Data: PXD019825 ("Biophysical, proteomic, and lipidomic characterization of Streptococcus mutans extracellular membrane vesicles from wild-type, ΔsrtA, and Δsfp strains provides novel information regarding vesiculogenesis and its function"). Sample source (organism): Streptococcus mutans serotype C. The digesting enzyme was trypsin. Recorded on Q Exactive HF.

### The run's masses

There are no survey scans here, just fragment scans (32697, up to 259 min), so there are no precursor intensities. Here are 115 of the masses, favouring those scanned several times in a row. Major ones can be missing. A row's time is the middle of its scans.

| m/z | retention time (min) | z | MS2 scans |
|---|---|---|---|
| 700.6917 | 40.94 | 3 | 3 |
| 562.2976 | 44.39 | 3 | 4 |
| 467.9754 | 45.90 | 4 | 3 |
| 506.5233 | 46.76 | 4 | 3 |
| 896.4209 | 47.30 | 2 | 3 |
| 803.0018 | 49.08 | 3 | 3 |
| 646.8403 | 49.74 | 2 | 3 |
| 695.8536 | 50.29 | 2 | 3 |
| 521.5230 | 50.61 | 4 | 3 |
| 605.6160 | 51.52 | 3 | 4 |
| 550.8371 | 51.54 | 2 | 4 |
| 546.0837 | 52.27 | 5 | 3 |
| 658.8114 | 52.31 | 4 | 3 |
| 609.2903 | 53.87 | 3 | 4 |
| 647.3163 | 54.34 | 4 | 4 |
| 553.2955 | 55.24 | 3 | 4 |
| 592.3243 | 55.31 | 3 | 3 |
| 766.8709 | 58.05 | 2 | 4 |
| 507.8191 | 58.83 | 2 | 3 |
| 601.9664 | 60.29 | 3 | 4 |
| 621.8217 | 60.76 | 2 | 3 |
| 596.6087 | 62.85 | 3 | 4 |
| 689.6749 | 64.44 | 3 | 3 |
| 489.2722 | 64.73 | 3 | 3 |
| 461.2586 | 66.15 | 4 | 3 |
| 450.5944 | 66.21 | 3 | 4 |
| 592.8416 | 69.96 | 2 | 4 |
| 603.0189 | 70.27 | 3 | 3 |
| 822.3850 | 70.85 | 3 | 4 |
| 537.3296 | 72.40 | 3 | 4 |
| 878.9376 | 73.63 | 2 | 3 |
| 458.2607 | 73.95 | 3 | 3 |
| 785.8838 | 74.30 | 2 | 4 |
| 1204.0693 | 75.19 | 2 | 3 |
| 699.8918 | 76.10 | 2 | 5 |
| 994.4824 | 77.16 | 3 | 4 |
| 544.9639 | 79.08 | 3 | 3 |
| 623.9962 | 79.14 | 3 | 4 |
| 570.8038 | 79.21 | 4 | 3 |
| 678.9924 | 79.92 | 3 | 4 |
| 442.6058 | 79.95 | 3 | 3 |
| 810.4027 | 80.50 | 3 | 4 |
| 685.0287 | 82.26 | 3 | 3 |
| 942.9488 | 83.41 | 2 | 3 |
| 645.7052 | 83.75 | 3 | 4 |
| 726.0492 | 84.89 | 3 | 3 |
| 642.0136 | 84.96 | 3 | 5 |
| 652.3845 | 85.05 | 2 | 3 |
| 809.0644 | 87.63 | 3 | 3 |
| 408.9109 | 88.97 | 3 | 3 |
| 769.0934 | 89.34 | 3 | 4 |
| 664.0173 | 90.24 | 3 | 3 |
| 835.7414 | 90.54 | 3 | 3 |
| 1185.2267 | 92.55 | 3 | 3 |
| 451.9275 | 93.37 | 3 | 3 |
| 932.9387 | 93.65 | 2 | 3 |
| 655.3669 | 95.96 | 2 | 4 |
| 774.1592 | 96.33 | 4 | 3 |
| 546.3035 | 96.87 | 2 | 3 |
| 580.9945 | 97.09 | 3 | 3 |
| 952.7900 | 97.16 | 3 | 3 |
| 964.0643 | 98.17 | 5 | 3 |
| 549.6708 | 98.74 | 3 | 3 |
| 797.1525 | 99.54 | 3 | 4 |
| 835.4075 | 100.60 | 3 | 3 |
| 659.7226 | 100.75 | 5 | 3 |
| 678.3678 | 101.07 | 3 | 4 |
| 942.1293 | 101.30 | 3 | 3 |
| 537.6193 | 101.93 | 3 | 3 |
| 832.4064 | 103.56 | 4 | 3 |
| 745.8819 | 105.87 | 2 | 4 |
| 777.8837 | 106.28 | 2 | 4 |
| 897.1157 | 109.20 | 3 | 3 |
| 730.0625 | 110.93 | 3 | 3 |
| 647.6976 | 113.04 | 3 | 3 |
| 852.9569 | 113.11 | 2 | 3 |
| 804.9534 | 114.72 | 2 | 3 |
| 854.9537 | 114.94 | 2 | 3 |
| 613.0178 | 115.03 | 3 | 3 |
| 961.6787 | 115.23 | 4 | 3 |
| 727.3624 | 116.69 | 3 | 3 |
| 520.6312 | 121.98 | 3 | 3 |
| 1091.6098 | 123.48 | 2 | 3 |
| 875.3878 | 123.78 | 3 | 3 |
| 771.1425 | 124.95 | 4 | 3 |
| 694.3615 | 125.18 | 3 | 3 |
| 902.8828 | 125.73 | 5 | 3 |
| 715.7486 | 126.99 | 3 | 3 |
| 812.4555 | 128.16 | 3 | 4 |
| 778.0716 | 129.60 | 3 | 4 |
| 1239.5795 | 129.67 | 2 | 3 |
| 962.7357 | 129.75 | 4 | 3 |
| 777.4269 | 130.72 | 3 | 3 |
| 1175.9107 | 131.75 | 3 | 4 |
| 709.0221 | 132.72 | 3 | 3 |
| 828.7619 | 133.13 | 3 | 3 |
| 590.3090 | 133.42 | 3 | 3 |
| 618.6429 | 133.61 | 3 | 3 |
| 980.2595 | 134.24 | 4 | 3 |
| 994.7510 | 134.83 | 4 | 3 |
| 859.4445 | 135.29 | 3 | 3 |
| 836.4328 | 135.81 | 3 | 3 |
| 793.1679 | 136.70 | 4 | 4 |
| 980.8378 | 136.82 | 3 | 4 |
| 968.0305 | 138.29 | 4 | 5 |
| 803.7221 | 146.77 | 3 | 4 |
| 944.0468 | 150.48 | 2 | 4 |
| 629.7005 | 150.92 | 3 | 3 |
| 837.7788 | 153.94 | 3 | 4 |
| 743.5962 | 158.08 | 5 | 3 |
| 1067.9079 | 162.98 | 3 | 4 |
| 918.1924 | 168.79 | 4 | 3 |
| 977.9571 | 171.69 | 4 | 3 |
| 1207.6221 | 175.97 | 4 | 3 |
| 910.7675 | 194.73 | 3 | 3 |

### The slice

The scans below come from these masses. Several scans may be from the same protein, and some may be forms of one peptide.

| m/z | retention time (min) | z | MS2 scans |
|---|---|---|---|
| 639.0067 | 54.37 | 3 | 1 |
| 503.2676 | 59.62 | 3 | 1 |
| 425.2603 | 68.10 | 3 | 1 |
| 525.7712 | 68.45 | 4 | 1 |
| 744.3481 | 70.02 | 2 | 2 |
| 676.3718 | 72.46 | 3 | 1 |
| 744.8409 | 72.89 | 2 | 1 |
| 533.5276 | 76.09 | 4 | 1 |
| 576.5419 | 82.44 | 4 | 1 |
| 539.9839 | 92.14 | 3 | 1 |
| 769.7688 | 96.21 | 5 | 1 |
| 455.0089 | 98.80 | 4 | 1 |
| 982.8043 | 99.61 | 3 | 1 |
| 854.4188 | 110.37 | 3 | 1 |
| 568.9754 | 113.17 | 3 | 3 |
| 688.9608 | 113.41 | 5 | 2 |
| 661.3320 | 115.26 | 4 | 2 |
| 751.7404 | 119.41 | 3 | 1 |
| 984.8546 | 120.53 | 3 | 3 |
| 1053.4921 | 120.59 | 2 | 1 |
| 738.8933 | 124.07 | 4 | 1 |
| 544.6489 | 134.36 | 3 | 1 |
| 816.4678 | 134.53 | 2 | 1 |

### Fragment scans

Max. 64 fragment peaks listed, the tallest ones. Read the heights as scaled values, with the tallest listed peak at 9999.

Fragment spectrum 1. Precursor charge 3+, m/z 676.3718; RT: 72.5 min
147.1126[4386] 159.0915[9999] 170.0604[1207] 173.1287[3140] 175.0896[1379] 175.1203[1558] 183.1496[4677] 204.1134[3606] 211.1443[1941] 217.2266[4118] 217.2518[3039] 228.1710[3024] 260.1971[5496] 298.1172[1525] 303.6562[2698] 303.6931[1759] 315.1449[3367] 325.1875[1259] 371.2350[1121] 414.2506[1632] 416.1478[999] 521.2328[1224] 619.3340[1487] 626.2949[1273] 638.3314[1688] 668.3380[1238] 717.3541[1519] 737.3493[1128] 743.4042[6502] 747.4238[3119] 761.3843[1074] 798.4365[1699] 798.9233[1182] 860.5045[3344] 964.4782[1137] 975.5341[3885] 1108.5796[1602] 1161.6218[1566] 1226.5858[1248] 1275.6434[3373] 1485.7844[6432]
Peaks accounted for:
159.0915 imm. W
743.4042 y12^2+
1485.7844 y12
260.1971 y2
147.1126 y1
975.5341 y8
1275.6434 y10
315.1449 int. WQ
860.5045 y7
747.4238 y6
228.1710 b2
211.1443 b2-NH3
798.4365 y13-H2O^2+
638.3314 y10^2+
414.2506 b3
1161.6218 y9
619.3340 y5
626.2949 int. PINWD
325.1875 int. PIN
798.9233 y13-NH3^2+
371.2350 y3-H2O
Peptide: VKWQPINWDLKETELK
Match probability: 0.99
Protein: ABC transporter, glutamine binding protein (SMU_1177c, Q8DTY4)

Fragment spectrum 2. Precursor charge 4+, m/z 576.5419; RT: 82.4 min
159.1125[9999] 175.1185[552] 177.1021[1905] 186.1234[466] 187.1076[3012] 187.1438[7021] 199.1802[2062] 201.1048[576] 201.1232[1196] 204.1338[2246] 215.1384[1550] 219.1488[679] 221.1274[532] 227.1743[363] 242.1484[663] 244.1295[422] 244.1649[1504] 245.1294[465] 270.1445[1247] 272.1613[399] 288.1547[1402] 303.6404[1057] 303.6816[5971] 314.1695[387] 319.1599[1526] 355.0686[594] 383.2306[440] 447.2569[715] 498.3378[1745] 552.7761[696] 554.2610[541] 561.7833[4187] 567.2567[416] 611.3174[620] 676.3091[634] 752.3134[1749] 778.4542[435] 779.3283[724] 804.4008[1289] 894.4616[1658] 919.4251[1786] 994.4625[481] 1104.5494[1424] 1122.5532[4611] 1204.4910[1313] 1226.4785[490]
Peaks accounted for:
159.1125 a2
187.1438 int. TI-CO
1122.5532 y10
561.7833 y10^2+
187.1076 b2
204.1338 y2
894.4616 y8
215.1384 int. TI
319.1599 y3
1104.5494 y10-H2O
288.1547 b3
270.1445 b3-H2O
201.1232 int. VT
447.2569 y4
552.7761 y10-H2O^2+
676.3091 int. PMGFKD
611.3174 y11^2+
186.1234 y2-H2O
383.2306 b4-H2O
244.1295 int. KD
272.1613 int. TIG
Peptide: SVTIGFDNTFVPMGFKDKN(deam)GK
Match probability: 0.90
Protein: ABC transporter, glutamine binding protein (SMU_1177c, Q8DTY4)

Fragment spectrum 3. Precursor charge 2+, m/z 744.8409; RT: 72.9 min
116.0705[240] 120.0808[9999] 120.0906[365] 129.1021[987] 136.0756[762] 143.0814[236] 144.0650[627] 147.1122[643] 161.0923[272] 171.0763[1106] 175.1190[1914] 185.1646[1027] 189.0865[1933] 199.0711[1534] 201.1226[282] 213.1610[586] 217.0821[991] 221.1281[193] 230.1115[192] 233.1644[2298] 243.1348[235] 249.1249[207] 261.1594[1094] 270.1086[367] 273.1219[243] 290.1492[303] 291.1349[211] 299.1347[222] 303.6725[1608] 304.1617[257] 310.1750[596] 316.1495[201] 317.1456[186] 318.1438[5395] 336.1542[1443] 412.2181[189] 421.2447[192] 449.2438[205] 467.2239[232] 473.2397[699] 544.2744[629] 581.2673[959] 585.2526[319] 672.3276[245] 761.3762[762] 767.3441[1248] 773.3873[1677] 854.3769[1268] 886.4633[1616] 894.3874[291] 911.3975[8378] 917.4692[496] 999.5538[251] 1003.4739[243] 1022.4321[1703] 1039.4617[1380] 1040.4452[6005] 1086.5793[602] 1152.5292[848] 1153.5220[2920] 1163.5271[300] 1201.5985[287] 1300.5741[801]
Peaks accounted for:
120.0808 imm. F
911.3975 y7
1040.4452 y8
318.1438 b3-H2O
1153.5220 y9
233.1644 int. FL-CO
189.0865 b2
175.1190 y1
1022.4321 y8-H2O
336.1542 b3
854.3769 y6
767.3441 y5
171.0763 b2-H2O
261.1594 int. FL
581.2673 y4
136.0756 imm. Y
161.0923 a2
304.1617 y2
243.1348 int. LQ(deam)
467.2239 y3
249.1249 int. TF
449.2438 b4
221.1281 int. TF-CO
421.2447 a4
Peptide: STFLQ(deam)GSWNYER
Match probability: 0.99
Protein: PTS mannose/fructose/sorbose transporter family subunit IID (IGS65_009085, A0AAX1K2R3)

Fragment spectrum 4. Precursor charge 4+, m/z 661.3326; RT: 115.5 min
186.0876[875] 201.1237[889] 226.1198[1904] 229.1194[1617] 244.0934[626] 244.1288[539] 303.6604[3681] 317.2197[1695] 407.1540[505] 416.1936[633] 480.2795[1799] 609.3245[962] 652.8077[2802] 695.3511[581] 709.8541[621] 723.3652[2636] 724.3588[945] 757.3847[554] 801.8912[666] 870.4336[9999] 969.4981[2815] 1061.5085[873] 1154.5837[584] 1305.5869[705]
Peaks accounted for:
870.4336 y7
969.4981 y8
652.8077 b12^2+
723.3652 y6
226.1198 b2-H2O
480.2795 y4
317.2197 y3
229.1194 int. DI
609.3245 y5
201.1237 int. DI-CO
186.0876 int. AN
801.8912 b15^2+
244.0934 int. NE
1154.5837 y10
757.3847 b7
244.1288 b2
407.1540 int. NEY
Peptide: DKN(deam)GKNVGFDIDLANAVFNEYGIK
Match probability: 0.70
Not ruled out: DKNGKN(deam)VGFDIDLANAVFNEYGIK, probability 0.15
Protein: ABC transporter, glutamine binding protein (SMU_1177c, Q8DTY4)

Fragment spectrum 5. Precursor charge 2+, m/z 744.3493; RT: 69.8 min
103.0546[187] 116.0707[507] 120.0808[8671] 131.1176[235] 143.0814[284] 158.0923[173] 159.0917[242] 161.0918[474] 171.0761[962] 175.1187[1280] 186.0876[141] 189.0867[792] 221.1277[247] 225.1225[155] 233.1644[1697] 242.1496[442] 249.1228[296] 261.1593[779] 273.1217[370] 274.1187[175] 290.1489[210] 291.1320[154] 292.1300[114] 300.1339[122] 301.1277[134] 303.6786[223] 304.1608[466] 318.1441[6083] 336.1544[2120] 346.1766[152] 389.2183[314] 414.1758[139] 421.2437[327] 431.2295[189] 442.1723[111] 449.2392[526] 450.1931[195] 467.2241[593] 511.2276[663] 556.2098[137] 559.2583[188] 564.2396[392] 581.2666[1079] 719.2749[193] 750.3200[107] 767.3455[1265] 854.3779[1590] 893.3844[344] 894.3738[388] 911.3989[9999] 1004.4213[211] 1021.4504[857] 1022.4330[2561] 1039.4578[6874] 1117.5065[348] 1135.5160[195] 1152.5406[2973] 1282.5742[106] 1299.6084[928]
Compared with scan 3, the neutral mass is about 0.98 Da lighter. The peaks in common include that scan's b4, y1, y2, y3, y4, y5, y6 and y7. Moved by the same mass: that scan's y8 to 1039.4578, y9 to 1152.5406.
Peaks accounted for:
911.3989 y7
120.0808 imm. F
1039.4578 y8
318.1441 b3-H2O
1152.5406 y9
1022.4330 y8-NH3
336.1544 b3
233.1644 int. FL-CO
854.3779 y6
175.1187 y1
767.3455 y5
581.2666 y4
171.0761 b2-H2O
1299.6084 y10
1021.4504 y8-H2O
189.0867 b2
261.1593 int. FL
511.2276 y8-H2O^2+
467.2241 y3
449.2392 b4
161.0918 a2
304.1608 y2
242.1496 int. LQ
564.2396 y4-NH3
894.3738 y7-NH3
893.3844 y7-H2O
421.2437 a4
389.2183 int. FLQ
249.1228 int. TF
221.1277 int. TF-CO
159.0917 imm. W
1135.5160 y9-NH3
450.1931 y3-NH3
431.2295 b4-H2O
274.1187 int. SW
158.0923 y1-NH3
186.0876 int. QG
301.1277 int. WN
750.3200 y5-NH3
1282.5742 y10-NH3
Peptide: STFLQGSWNYER
Match probability: 0.99
Protein: PTS mannose/fructose/sorbose transporter family subunit IID (IGS65_009085, A0AAX1K2R3)

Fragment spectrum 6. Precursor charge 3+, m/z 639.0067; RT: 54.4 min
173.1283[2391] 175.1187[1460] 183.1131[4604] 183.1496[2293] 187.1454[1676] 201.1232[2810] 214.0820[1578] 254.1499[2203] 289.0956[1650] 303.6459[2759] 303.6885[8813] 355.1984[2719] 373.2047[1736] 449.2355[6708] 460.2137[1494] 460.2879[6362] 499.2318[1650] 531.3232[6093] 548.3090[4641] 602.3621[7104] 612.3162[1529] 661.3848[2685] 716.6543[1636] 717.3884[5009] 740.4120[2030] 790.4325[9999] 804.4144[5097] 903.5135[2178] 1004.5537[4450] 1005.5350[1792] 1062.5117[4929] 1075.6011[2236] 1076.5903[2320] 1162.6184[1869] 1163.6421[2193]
Peaks accounted for:
602.3621 y6
460.2879 y4
531.3232 y5
804.4144 y8
717.3884 y7
1062.5117 y12
740.4120 b7
289.0956 int. C(cam)AG
499.2318 int. PIC(cam)AG
612.3162 int. PIC(cam)AGL
175.1187 y1
Peptide: KIPIC(cam)AGLGGGSSDAAATLR
Match probability: 0.90
Protein: Putative 4-diphosphocytidyl-2-C-methyl-D-erythritol kinase (IGS65_008665, A0AAX1K2H1)
Further peaks fit a co-eluting peptide: LSATIELVSSQK, 2+, precursor 638.36. Ions: b2 201.1232, b4 373.2047, y4 449.2355, y6 661.3848, y7 790.4325, y8 903.5135, y10 1075.6011

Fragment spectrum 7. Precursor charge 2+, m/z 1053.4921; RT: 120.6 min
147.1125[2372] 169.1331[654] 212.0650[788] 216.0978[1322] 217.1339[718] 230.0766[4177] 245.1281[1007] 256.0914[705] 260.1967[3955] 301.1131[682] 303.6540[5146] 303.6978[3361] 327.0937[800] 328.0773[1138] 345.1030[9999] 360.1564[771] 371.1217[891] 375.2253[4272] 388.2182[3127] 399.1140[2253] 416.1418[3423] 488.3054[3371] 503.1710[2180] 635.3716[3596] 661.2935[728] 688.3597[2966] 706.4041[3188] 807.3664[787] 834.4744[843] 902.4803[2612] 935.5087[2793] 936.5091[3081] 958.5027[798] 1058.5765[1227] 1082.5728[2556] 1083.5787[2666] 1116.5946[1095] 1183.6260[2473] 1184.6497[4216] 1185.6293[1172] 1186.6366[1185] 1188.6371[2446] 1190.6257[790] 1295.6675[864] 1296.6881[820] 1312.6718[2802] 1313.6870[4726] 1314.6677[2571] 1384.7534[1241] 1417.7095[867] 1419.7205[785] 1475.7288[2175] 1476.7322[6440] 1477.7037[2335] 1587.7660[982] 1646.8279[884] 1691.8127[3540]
Peaks accounted for:
345.1030 b3
375.2253 y3
230.0766 b2
260.1967 y2
635.3716 y5
416.1418 b4
488.3054 y4
706.4041 y6
936.5091 y8 iso1
1312.6718 y11
935.5087 y8
1083.5787 y9 iso1
1082.5728 y9
1183.6260 y10
147.1125 y1
399.1140 b4-NH3
503.1710 b5
1475.7288 y12
216.0978 int. SQ
328.0773 b3-NH3
1295.6675 y11-NH3
834.4744 y7
327.0937 b3-H2O
212.0650 b2-H2O
301.1131 int. NDA
Peptide: DNDASQYETFTQAFIDLK
Match probability: 0.90
Protein: ABC transporter, glutamine binding protein (SMU_1177c, Q8DTY4)

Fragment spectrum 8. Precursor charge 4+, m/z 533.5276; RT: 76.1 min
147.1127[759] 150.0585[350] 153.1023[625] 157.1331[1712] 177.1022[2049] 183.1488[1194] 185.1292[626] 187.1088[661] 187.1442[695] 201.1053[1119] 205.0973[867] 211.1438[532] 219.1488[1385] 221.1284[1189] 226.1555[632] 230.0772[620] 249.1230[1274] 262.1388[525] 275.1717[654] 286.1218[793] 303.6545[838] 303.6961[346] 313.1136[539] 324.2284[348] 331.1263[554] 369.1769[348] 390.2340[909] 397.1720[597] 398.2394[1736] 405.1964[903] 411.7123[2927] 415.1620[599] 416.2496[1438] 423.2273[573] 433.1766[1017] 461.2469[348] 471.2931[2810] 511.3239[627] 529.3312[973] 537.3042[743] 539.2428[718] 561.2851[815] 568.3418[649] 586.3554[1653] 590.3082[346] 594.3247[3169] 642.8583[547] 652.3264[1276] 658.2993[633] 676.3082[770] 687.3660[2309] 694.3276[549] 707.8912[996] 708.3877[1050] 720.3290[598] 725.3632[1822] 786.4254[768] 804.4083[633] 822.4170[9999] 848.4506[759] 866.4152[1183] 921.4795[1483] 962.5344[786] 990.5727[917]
Peaks accounted for:
822.4170 y7
594.3247 y5
411.7123 y7^2+
177.1022 int. GF-CO
725.3632 y6
398.2394 b4-H2O
586.3554 b6
921.4795 y8
416.2496 b4
249.1230 int. TF
221.1284 int. TF-CO
529.3312 b5
390.2340 y3
205.0973 int. GF
561.2851 int. PMGFK
286.1218 int. PMG
676.3082 int. PMGFKD
147.1127 y1
848.4506 b8
537.3042 y4
187.1088 y3-NH3^2+
568.3418 b6-H2O
804.4083 y7-H2O
511.3239 b5-H2O
230.0772 int. DN
331.1263 int. DNT
313.1136 int. DNT-H2O
262.1388 y2
461.2469 y8^2+
Peptide: KSVTIGFDNTFVPMGFKDK
Match probability: 0.99
Protein: ABC transporter, glutamine binding protein (SMU_1177c, Q8DTY4)

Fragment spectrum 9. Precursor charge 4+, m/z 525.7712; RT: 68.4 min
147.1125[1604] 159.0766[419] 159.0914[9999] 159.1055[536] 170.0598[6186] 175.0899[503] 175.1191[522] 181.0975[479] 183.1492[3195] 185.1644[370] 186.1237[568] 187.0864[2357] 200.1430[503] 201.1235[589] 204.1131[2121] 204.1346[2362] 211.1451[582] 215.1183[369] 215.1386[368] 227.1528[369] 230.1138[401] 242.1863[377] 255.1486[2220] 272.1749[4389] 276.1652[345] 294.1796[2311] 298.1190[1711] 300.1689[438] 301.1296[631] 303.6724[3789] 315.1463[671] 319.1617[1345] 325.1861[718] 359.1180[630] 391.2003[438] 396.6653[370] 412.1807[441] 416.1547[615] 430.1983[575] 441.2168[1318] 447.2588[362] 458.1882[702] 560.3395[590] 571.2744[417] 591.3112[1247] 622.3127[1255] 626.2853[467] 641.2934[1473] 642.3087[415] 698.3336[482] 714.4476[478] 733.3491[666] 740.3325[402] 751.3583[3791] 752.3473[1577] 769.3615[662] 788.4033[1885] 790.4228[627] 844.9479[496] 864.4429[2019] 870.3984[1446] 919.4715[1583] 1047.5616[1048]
Peaks accounted for:
159.0914 imm. W
204.1346 y2
788.4033 y13^2+
298.1190 b2-NH3
147.1125 y1
919.4715 y8
319.1617 y3
591.3112 b9^2+
1047.5616 y9
325.1861 int. PIN
315.1463 b2
790.4228 y7
416.1547 int. NWD
560.3395 y5
186.1237 y2-H2O
844.9479 y14^2+
447.2588 y4
Peptide: WQPINWDLKETELKN(deam)GK
Match probability: 0.99
Protein: ABC transporter, glutamine binding protein (SMU_1177c, Q8DTY4)

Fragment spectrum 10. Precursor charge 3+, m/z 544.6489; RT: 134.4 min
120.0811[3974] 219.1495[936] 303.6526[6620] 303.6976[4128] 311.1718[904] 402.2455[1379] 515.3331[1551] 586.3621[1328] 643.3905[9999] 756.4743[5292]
Peaks accounted for:
643.3905 y6
756.4743 y7
120.0811 imm. F
515.3331 y4
402.2455 y3
586.3621 y5
311.1718 b4-H2O
Peptide: GASILGMFVIGALVQR
Match probability: 0.90
Protein: PTS mannose/fructose/sorbose transporter family subunit IID (IGS65_009085, A0AAX1K2R3)

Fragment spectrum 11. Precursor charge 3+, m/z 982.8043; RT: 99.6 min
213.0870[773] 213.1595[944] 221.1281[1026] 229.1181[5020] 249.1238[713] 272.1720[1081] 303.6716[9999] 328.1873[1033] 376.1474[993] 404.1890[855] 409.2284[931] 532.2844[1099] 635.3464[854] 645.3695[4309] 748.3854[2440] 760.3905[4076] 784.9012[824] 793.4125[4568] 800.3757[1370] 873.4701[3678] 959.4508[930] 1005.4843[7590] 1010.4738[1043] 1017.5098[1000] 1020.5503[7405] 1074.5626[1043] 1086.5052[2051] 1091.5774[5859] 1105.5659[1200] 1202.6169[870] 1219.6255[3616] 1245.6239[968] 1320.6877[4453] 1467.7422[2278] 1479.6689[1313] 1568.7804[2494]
Peaks accounted for:
1020.5503 y8
1091.5774 y9
229.1181 b2
1320.6877 y11
645.3695 y5
760.3905 y6
873.4701 y7
1219.6255 y10
1568.7804 y13
1467.7422 y12
1086.5052 b10
800.3757 b7
1479.6689 b13
532.2844 y4
1074.5626 y9-NH3
328.1873 b3
221.1281 int. TF-CO
213.1595 int. IV
1202.6169 y10-NH3
404.1890 y3
784.9012 y13^2+
249.1238 int. TF
Peptide: DIVKDNDASQYETFTQAFIDLKNDR
Match probability: 0.99
Protein: ABC transporter, glutamine binding protein (SMU_1177c, Q8DTY4)

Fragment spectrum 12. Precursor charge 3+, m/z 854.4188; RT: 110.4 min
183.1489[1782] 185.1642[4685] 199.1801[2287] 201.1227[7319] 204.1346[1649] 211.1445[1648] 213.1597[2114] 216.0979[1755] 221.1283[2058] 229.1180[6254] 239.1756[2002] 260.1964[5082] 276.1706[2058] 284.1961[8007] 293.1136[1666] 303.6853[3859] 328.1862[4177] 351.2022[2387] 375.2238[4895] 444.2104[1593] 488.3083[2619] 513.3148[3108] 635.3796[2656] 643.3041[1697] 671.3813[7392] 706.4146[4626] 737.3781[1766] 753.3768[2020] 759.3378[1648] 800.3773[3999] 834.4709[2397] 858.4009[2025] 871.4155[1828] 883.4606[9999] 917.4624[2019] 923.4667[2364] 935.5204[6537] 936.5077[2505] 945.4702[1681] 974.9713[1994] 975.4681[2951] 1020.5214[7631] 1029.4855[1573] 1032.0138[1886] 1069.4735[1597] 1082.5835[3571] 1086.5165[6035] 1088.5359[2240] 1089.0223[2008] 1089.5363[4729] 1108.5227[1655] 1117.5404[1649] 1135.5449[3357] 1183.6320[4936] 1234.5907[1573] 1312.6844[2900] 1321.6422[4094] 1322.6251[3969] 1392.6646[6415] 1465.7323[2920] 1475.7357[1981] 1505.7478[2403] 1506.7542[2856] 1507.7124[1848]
Relative to scan 11, this peptide measures about 385.16 Da lighter. Recurring here: scan 11's b2, b3, b7 and b10. Shifted by that mass: that scan's y6 to 375.2238 (y3 here), y7 to 488.3083 (y4 here), y8 to 635.3796 (y5 here), y9 to 706.4146 (y6 here), y10 to 834.4709 (y7 here).
Peaks accounted for:
201.1227 a2
935.5204 y8
229.1180 b2
1086.5165 b10
260.1964 y2
1183.6320 y10
375.2238 y3
706.4146 y6
328.1862 b3
800.3773 b7
1082.5835 y9
1312.6844 y11
635.3796 y5
488.3083 y4
834.4709 y7
1475.7357 y12
871.4155 b8
1108.5227 y19-H2O^2+
1117.5404 y19^2+
1069.4735 b10-NH3
Peptide: DIVKDNDASQYETFTQAFIDLK
Match probability: 0.99
Protein: ABC transporter, glutamine binding protein (SMU_1177c, Q8DTY4)
Further peaks fit a co-eluting peptide: AVLVDLDNTLIAWDHPDGTPQLR, 3+, precursor 853.78. Ions: b3 284.1961, y4 513.3148, y6 671.3813, y8 883.4606, y9 1020.5214, y10 1135.5449, y12 1392.6646, y13 1505.7478

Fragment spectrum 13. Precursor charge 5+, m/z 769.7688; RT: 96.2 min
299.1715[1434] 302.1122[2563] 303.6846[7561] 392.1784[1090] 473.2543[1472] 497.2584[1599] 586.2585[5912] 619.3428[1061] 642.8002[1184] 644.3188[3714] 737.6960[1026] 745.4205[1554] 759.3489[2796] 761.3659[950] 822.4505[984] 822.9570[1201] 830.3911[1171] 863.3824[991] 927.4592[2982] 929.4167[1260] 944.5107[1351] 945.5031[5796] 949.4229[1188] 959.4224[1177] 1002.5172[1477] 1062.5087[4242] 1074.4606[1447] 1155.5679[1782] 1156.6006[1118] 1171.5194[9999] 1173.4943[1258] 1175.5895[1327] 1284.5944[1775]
Peaks accounted for:
1171.5194 y10
586.2585 y10^2+
1062.5087 b9
644.3188 y5
759.3489 y6
302.1122 int. WD
1284.5944 y11
497.2584 y4
1074.4606 y9
299.1715 int. LGQ
1175.5895 b10
642.8002 y11^2+
959.4224 y8
830.3911 y7
392.1784 int. DYL
619.3428 b5
737.6960 y19^3+
Peptide: VKDYLGQEEISAWDLSGQQHYILPDEADFANHR
Match probability: 0.90
Protein: glutamate--cysteine ligase (IGS65_006795, A0AAX1K170)

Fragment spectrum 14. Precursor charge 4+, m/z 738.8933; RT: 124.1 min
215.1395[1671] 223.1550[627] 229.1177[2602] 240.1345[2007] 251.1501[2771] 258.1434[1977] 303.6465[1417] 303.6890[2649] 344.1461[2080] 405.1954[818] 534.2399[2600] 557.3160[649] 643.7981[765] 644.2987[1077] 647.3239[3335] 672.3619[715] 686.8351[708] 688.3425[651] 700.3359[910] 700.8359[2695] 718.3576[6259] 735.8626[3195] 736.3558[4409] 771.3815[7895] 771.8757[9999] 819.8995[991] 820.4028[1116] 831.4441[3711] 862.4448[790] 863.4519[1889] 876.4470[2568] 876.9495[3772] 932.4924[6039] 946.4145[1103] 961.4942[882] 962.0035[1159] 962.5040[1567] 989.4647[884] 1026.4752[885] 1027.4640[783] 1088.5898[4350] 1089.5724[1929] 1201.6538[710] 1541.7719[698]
Peaks accounted for:
771.3815 b13^2+
718.3576 y6
932.4924 y8
1088.5898 y10
876.9495 b15^2+ iso1
831.4441 y7
647.3239 y5
735.8626 b12^2+
251.1501 b2
534.2399 y4
876.4470 b15^2+
240.1345 int. AAP
258.1434 y2-H2O
215.1395 int. TL
962.5040 b17^2+ iso2
962.0035 b17^2+ iso1
820.4028 b14^2+ iso1
644.2987 b10^2+ iso1
819.8995 b14^2+
700.3359 b11^2+
1026.4752 b8
961.4942 b17^2+
405.1954 y3
643.7981 b10^2+
1201.6538 y11
1541.7719 b13
223.1550 a2
Peptide: HLEFFNTHPYIAAPILGVTLALEEEK
Match probability: 0.99
Protein: PTS mannose/fructose/sorbose transporter family subunit IID (IGS65_009085, A0AAX1K2R3)

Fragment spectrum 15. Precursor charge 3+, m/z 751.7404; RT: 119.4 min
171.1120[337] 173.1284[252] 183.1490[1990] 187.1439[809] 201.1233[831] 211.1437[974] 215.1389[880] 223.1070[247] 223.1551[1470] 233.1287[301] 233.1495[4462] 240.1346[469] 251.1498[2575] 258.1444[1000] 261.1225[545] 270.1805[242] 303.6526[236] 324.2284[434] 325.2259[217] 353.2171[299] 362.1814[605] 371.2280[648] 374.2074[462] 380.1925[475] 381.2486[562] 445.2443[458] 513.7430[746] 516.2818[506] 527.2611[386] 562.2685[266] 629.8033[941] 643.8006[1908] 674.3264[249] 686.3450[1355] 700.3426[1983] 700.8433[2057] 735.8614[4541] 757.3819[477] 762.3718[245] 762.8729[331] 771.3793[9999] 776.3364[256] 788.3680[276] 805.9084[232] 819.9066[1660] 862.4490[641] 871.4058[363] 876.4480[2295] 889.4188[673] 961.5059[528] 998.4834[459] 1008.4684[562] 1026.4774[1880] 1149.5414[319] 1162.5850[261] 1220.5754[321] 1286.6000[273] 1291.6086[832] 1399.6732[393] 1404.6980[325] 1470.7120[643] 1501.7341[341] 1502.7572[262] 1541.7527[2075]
Compared with scan 14, this peptide measures about 699.34 Da lighter. The peaks in common include scan 14's b10^2+, b11^2+, b12^2+, b13, b13^2+, b14^2+, b15^2+ and b17^2+. Moved by the same mass: that scan's y8 to 233.1495 (y2 here).
Peaks accounted for:
771.3793 b13^2+
735.8614 b12^2+
233.1495 y2
251.1498 b2
876.4480 b15^2+
1541.7527 b13
700.8433 b11^2+ iso1
183.1490 int. PI-CO
700.3426 b11^2+
643.8006 b10^2+
1026.4774 b8
819.9066 b14^2+
223.1551 a2
258.1444 int. GVT
211.1437 int. PI
215.1389 y2-H2O
201.1233 int. VT
513.7430 b8^2+
889.4188 b7
371.2280 y4-H2O
1470.7120 b12
362.1814 b3-H2O
381.2486 int. PILG
1008.4684 b8-H2O
261.1225 int. PY
961.5059 b17^2+
516.2818 int. PYIAA
380.1925 b3
240.1346 int. AAP
374.2074 int. PYI
998.4834 a8
445.2443 int. PYIA
324.2284 int. PIL
1399.6732 b11
527.2611 b4
871.4058 b7-H2O
171.1120 int. LG
762.8729 b13-NH3^2+
233.1287 int. PY-CO
353.2171 int. IAAP
788.3680 b6
1286.6000 b10
562.2685 b9^2+
173.1284 int. VT-CO
674.3264 b5
762.3718 b13-H2O^2+
270.1805 int. LGV
Peptide: HLEFFNTHPYIAAPILGVTL
Match probability: 0.99
Protein: PTS mannose/fructose/sorbose transporter family subunit IID (IGS65_009085, A0AAX1K2R3)

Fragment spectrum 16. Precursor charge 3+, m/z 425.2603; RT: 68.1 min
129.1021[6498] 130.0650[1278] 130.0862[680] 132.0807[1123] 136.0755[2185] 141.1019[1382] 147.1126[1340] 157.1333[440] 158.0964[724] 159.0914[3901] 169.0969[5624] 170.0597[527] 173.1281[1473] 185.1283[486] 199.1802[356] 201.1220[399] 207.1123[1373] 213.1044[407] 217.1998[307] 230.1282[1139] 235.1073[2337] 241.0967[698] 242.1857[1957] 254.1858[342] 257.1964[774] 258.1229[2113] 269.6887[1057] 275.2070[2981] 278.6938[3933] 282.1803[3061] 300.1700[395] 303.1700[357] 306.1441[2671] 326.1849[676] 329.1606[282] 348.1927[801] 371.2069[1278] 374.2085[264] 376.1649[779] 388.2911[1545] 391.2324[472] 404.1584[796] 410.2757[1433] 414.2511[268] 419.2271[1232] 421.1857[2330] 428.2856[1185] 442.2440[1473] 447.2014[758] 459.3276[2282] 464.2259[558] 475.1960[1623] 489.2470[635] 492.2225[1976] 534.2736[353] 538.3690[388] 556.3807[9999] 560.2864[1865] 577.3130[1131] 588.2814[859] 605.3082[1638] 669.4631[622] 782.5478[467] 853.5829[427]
Peaks accounted for:
556.3807 y5
129.1021 y1-H2O
169.0969 int. PA
278.6938 y5^2+
159.0914 imm. W
282.1803 int. IPA
275.2070 y2
306.1441 int. AYA
235.1073 int. AY
421.1857 b3
459.3276 y4
136.0755 imm. Y
258.1229 b2
492.2225 b4
242.1857 int. IK
605.3082 b5
388.2911 y3
410.2757 int. PAIK
141.1019 int. PA-CO
207.1123 int. AY-CO
147.1126 y1
419.2271 int. AYAL
230.1282 a2
577.3130 a5
348.1927 int. YAL
257.1964 y2-H2O
130.0862 y1-NH3
669.4631 y6
464.2259 a4
185.1283 int. AL
782.5478 y7
157.1333 int. AL-CO
853.5829 y8
Peptide: WAYALIPAIKK
Match probability: 0.99
Protein: PTS mannose/fructose/sorbose transporter family subunit IID (IGS65_009085, A0AAX1K2R3)

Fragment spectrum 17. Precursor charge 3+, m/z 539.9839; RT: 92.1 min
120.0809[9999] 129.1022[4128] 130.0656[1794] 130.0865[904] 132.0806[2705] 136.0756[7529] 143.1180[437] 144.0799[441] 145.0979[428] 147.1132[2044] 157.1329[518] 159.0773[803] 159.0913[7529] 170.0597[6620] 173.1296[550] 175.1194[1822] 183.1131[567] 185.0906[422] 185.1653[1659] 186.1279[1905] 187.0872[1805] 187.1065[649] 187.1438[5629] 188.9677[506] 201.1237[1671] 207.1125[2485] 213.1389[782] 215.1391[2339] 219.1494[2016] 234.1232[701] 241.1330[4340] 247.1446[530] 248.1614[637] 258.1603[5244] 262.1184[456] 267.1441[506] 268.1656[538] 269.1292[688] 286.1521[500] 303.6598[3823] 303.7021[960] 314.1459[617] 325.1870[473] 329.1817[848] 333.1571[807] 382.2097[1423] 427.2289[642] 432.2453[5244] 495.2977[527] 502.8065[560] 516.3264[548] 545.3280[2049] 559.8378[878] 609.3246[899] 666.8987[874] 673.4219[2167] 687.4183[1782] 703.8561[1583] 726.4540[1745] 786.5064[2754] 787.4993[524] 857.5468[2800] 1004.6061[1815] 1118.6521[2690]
Peaks accounted for:
120.0809 imm. F
159.0913 imm. W
258.1603 a2
432.2453 y4
129.1022 y1-H2O
857.5468 y8
786.5064 y7
1118.6521 y10
673.4219 y6
545.3280 y5
147.1132 y1
1004.6061 y9
130.0865 y1-NH3
559.8378 y10^2+
666.8987 y12^2+
329.1817 int. TIN
333.1571 int. NFA
248.1614 y2
502.8065 y9^2+
286.1521 b2
Peptide: WVTINFALKLPSTK
Match probability: 0.99
Protein: PTS mannose/fructose/sorbose transporter family subunit IID (IGS65_009085, A0AAX1K2R3)

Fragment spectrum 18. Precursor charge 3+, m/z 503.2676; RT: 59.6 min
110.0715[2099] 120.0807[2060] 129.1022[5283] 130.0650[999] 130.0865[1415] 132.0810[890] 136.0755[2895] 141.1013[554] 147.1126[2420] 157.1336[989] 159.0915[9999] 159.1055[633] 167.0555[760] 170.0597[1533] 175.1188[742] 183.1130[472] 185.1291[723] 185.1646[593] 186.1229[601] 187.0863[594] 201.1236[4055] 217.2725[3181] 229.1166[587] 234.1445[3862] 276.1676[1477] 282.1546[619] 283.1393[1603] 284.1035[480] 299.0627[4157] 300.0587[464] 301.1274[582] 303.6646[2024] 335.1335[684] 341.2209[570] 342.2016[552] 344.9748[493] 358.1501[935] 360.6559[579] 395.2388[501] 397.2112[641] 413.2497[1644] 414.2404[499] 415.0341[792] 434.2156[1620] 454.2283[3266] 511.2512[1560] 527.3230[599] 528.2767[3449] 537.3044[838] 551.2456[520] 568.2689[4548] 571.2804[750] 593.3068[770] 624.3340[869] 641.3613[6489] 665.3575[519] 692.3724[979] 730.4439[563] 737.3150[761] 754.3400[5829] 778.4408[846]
Peaks accounted for:
159.0915 imm. W
641.3613 b6
129.1022 y1-H2O
568.2689 y5
201.1236 int. ID-CO
234.1445 y2
528.2767 b5
454.2283 y4
136.0755 imm. Y
147.1126 y1
413.2497 b4
283.1393 b3-NH3
511.2512 b5-NH3
130.0865 y1-NH3
358.1501 int. WNG
624.3340 b6-NH3
335.1335 int. NGY
397.2112 y3
282.1546 b3-H2O
186.1229 int. GK
229.1166 int. ID
301.1274 int. WN
342.2016 int. IDL
551.2456 y5-NH3
395.2388 b4-H2O
Peptide: NGKIDLIWNGYSK
Match probability: 0.99
Protein: ABC transporter, glutamine binding protein (SMU_1177c, Q8DTY4)

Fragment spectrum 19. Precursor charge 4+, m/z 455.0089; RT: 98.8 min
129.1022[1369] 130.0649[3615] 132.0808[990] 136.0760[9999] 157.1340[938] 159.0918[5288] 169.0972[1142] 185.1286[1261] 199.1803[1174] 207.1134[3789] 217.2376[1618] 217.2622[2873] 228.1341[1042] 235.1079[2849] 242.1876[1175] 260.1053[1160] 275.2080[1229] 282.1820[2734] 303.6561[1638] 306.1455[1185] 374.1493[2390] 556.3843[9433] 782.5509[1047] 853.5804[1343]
Relative to scan 16, the neutral mass is about 543.25 Da heavier. Shared peaks include scan 16's y2, y5, y7 and y8.
Peaks accounted for:
136.0760 imm. Y
556.3843 y5
159.0918 imm. W
207.1134 int. AY-CO
235.1079 int. AY
282.1820 int. IPA
374.1493 b3
129.1022 y1-H2O
853.5804 y8
185.1286 int. AL
275.2080 y2
306.1455 int. AYA
242.1876 int. IK
260.1053 b2
169.0972 int. PA
782.5509 y7
228.1341 int. NL
157.1340 int. AL-CO
Peptide: MQNLGWAYALIPAIKK
Match probability: 0.90
Protein: PTS mannose/fructose/sorbose transporter family subunit IID (IGS65_009085, A0AAX1K2R3)

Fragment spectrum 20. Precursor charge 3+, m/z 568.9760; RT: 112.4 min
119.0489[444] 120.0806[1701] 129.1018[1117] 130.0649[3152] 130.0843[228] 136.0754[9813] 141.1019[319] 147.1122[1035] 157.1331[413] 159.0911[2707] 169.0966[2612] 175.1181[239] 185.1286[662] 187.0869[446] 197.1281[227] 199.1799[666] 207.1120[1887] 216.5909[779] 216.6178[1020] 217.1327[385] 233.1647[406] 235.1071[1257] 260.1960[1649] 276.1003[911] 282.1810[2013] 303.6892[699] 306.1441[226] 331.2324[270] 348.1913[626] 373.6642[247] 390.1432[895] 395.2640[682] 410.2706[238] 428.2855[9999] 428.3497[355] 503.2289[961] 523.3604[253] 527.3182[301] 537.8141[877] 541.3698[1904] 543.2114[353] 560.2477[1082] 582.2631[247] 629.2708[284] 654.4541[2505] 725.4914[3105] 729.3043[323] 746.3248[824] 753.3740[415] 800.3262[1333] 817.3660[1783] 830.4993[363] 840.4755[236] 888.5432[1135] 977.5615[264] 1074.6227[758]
Peaks accounted for:
428.2855 y4
136.0754 imm. Y
725.4914 y7
159.0911 imm. W
169.0966 int. PA
654.4541 y6
282.1810 int. IPA
541.3698 y5
207.1120 int. AY-CO
817.3660 b7
260.1960 y2
235.1071 int. AY
129.1018 y1-H2O
560.2477 b5
147.1122 y1
503.2289 b4
276.1003 b2
390.1432 b3
746.3248 b6
395.2640 int. ALIP
185.1286 int. AL
348.1913 int. YAL
157.1331 int. AL-CO
729.3043 b6-NH3
141.1019 int. PA-CO
331.2324 y3
130.0843 y1-NH3
306.1441 int. AYA
Peptide: M(ox)QNLGWAYALIPAIK
Match probability: 0.99
Protein: PTS mannose/fructose/sorbose transporter family subunit IID (IGS65_009085, A0AAX1K2R3)

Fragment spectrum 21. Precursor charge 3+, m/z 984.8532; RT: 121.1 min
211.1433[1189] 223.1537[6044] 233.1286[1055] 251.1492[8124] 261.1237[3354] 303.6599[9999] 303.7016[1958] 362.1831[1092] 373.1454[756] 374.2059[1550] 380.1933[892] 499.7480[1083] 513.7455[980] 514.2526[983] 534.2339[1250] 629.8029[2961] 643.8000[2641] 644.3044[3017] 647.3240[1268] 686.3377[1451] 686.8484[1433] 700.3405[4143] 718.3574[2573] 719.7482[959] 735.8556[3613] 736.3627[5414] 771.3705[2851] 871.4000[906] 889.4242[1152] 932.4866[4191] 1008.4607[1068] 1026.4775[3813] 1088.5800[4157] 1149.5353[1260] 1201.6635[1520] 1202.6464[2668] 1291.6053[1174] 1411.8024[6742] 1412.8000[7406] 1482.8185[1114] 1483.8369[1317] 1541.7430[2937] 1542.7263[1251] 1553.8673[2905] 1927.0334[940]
The same neutral mass as scan 14, in a different charge state, but 3 min earlier. Recurring here: that scan's b13, b13^2+, y4, y5, y6, y8, y10 and y11.
Peaks accounted for:
251.1492 b2
1412.8000 y13 iso1
1411.8024 y13
223.1537 a2
736.3627 b12^2+ iso1
932.4866 y8
1088.5800 y10
700.3405 b11^2+
1026.4775 b8
735.8556 b12^2+
261.1237 int. PY
644.3044 b10^2+ iso1
1541.7430 b13
1553.8673 y15
771.3705 b13^2+
643.8000 b10^2+
718.3574 y6
374.2059 int. PYI
1201.6635 y11
647.3240 y5
534.2339 y4
211.1433 int. PI
889.4242 b7
1482.8185 y14
362.1831 b3-H2O
1008.4607 b8-H2O
233.1286 int. PY-CO
513.7455 b8^2+
871.4000 b7-H2O
380.1933 b3
Peptide: HLEFFNTHPYIAAPILGVTLALEEEK
Match probability: 0.99
Protein: PTS mannose/fructose/sorbose transporter family subunit IID (IGS65_009085, A0AAX1K2R3)

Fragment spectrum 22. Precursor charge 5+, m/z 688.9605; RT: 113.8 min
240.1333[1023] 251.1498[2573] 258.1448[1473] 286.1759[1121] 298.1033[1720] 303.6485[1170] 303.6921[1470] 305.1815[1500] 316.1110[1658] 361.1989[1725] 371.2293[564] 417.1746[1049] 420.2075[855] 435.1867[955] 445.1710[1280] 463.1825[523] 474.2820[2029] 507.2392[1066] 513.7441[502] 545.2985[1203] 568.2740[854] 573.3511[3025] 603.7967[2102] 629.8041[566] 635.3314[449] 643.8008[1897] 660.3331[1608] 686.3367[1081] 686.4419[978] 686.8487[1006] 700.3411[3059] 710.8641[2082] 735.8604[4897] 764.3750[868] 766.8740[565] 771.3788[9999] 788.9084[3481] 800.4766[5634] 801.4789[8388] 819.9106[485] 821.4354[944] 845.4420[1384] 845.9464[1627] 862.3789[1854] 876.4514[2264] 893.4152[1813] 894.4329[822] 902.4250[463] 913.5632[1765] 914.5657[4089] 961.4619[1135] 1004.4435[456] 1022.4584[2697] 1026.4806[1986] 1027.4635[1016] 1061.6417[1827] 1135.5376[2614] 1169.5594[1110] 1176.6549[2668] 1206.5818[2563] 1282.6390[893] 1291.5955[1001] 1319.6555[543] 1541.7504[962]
Against scan 14, this peptide measures about 488.22 Da heavier. The peaks in common include that scan's b8, b10^2+, b11^2+, b12^2+, b13, b13^2+, b14^2+ and b15^2+. Shifted by that mass: that scan's y3 to 893.4152 (y8 here), y4 to 1022.4584 (y9 here), y5 to 1135.5376 (y10 here), y6 to 1206.5818 (y11 here), y7 to 1319.6555 (y12 here).
Peaks accounted for:
771.3788 b13^2+
735.8604 b12^2+
788.9084 y15^2+
700.3411 b11^2+
1022.4584 y9
1135.5376 y10
251.1498 b2
1206.5818 y11
876.4514 b15^2+
603.7967 y11^2+
710.8641 y13^2+
1026.4806 b8
643.8008 b10^2+
893.4152 y8
845.9464 y16^2+ iso1
660.3331 y12^2+
305.1815 y3
258.1448 int. EK
845.4420 y16^2+
286.1759 int. TLA
507.2392 y5
240.1333 int. AAP
1541.7504 b13
764.3750 y7
420.2075 y4
568.2740 y10^2+
371.2293 int. LGVT
1319.6555 y12
513.7441 b8^2+
819.9106 b14^2+
1004.4435 y9-H2O
635.3314 y6
Peptide: HLEFFNTHPYIAAPILGVTLALEEEKSN(deam)GTK
Match probability: 0.98
Protein: PTS mannose/fructose/sorbose transporter family subunit IID (IGS65_009085, A0AAX1K2R3)

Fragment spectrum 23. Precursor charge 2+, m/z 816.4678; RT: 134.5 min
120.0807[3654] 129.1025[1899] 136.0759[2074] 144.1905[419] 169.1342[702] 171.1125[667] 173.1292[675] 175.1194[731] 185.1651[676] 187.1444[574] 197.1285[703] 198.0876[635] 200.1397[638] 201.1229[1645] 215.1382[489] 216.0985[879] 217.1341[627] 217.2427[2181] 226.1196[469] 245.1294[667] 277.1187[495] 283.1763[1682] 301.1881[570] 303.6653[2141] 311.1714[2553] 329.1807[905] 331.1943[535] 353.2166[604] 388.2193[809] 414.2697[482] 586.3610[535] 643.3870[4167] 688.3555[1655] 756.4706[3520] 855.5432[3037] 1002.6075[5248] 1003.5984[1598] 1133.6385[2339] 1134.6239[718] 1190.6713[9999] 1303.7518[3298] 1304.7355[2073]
Same neutral mass as scan 10, in a different charge state and at about the same time. Shared peaks include scan 10's y5, y6 and y7.
Peaks accounted for:
1190.6713 y11
1002.6075 y9
643.3870 y6
120.0807 imm. F
756.4706 y7
1303.7518 y12
855.5432 y8
311.1714 b4-H2O
1133.6385 y10
201.1229 int. SI
329.1807 b4
216.0985 b3
175.1194 y1
173.1292 int. SI-CO
171.1125 int. LG
198.0876 b3-H2O
301.1881 a4
586.3610 y5
Peptide: GASILGMFVIGALVQR
Match probability: 0.99
Protein: PTS mannose/fructose/sorbose transporter family subunit IID (IGS65_009085, A0AAX1K2R3)

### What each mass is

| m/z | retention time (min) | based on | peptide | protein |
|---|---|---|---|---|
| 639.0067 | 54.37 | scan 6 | KIPIC(cam)AGLGGGSSDAAATLR | Putative 4-diphosphocytidyl-2-C-methyl-D-erythritol kinase (A0AAX1K2H1) |
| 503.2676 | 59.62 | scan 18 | NGKIDLIWNGYSK | ABC transporter, glutamine binding protein (Q8DTY4) |
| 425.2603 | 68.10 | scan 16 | WAYALIPAIKK | PTS mannose/fructose/sorbose transporter family subunit IID (A0AAX1K2R3) |
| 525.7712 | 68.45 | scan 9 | WQPINWDLKETELKN(deam)GK | ABC transporter, glutamine binding protein (Q8DTY4) |
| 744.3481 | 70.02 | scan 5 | STFLQGSWNYER | PTS mannose/fructose/sorbose transporter family subunit IID (A0AAX1K2R3) |
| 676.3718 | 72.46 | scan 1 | VKWQPINWDLKETELK | ABC transporter, glutamine binding protein (Q8DTY4) |
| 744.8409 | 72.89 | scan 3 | STFLQ(deam)GSWNYER | PTS mannose/fructose/sorbose transporter family subunit IID (A0AAX1K2R3) |
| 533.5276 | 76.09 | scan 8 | KSVTIGFDNTFVPMGFKDK | ABC transporter, glutamine binding protein (Q8DTY4) |
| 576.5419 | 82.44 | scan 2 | SVTIGFDNTFVPMGFKDKN(deam)GK | ABC transporter, glutamine binding protein (Q8DTY4) |
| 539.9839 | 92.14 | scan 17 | WVTINFALKLPSTK | PTS mannose/fructose/sorbose transporter family subunit IID (A0AAX1K2R3) |
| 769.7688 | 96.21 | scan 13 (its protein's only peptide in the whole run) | VKDYLGQEEISAWDLSGQQHYILPDEADFANHR | glutamate--cysteine ligase (A0AAX1K170) (rests on one peptide) |
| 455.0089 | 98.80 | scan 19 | MQNLGWAYALIPAIKK | PTS mannose/fructose/sorbose transporter family subunit IID (A0AAX1K2R3) |
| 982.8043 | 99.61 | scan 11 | DIVKDNDASQYETFTQAFIDLKNDR | ABC transporter, glutamine binding protein (Q8DTY4) |
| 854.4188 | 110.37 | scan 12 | DIVKDNDASQYETFTQAFIDLK | ABC transporter, glutamine binding protein (Q8DTY4) |
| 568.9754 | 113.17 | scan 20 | M(ox)QNLGWAYALIPAIK | PTS mannose/fructose/sorbose transporter family subunit IID (A0AAX1K2R3) |
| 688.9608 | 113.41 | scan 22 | HLEFFNTHPYIAAPILGVTLALEEEKSN(deam)GTK | PTS mannose/fructose/sorbose transporter family subunit IID (A0AAX1K2R3) |
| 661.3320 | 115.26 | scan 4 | DKN(deam)GKNVGFDIDLANAVFNEYGIK (site uncertain) | ABC transporter, glutamine binding protein (Q8DTY4) |
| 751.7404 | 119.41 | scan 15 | HLEFFNTHPYIAAPILGVTL | PTS mannose/fructose/sorbose transporter family subunit IID (A0AAX1K2R3) |
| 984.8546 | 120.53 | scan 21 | HLEFFNTHPYIAAPILGVTLALEEEK | PTS mannose/fructose/sorbose transporter family subunit IID (A0AAX1K2R3) |
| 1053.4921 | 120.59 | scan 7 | DNDASQYETFTQAFIDLK | ABC transporter, glutamine binding protein (Q8DTY4) |
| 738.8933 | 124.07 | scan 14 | HLEFFNTHPYIAAPILGVTLALEEEK | PTS mannose/fructose/sorbose transporter family subunit IID (A0AAX1K2R3) |
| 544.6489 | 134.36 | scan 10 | GASILGMFVIGALVQR | PTS mannose/fructose/sorbose transporter family subunit IID (A0AAX1K2R3) |
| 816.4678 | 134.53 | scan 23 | GASILGMFVIGALVQR | PTS mannose/fructose/sorbose transporter family subunit IID (A0AAX1K2R3) |

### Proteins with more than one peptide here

- Scans 1, 2, 4, 7, 8, 9, 11, 12 and 18: 9 peptides of ABC transporter, glutamine binding protein (SMU_1177c, Q8DTY4). These scans cover residues 40-109 and 170-194 of its 277 residues.
- Scans 3, 5, 10, 14, 15, 16, 17, 19, 20, 21, 22 and 23: 9 peptides of PTS mannose/fructose/sorbose transporter family subunit IID (IGS65_009085, A0AAX1K2R3). These scans cover residues 19-46, 61-91 and 184-213 of its 308 residues.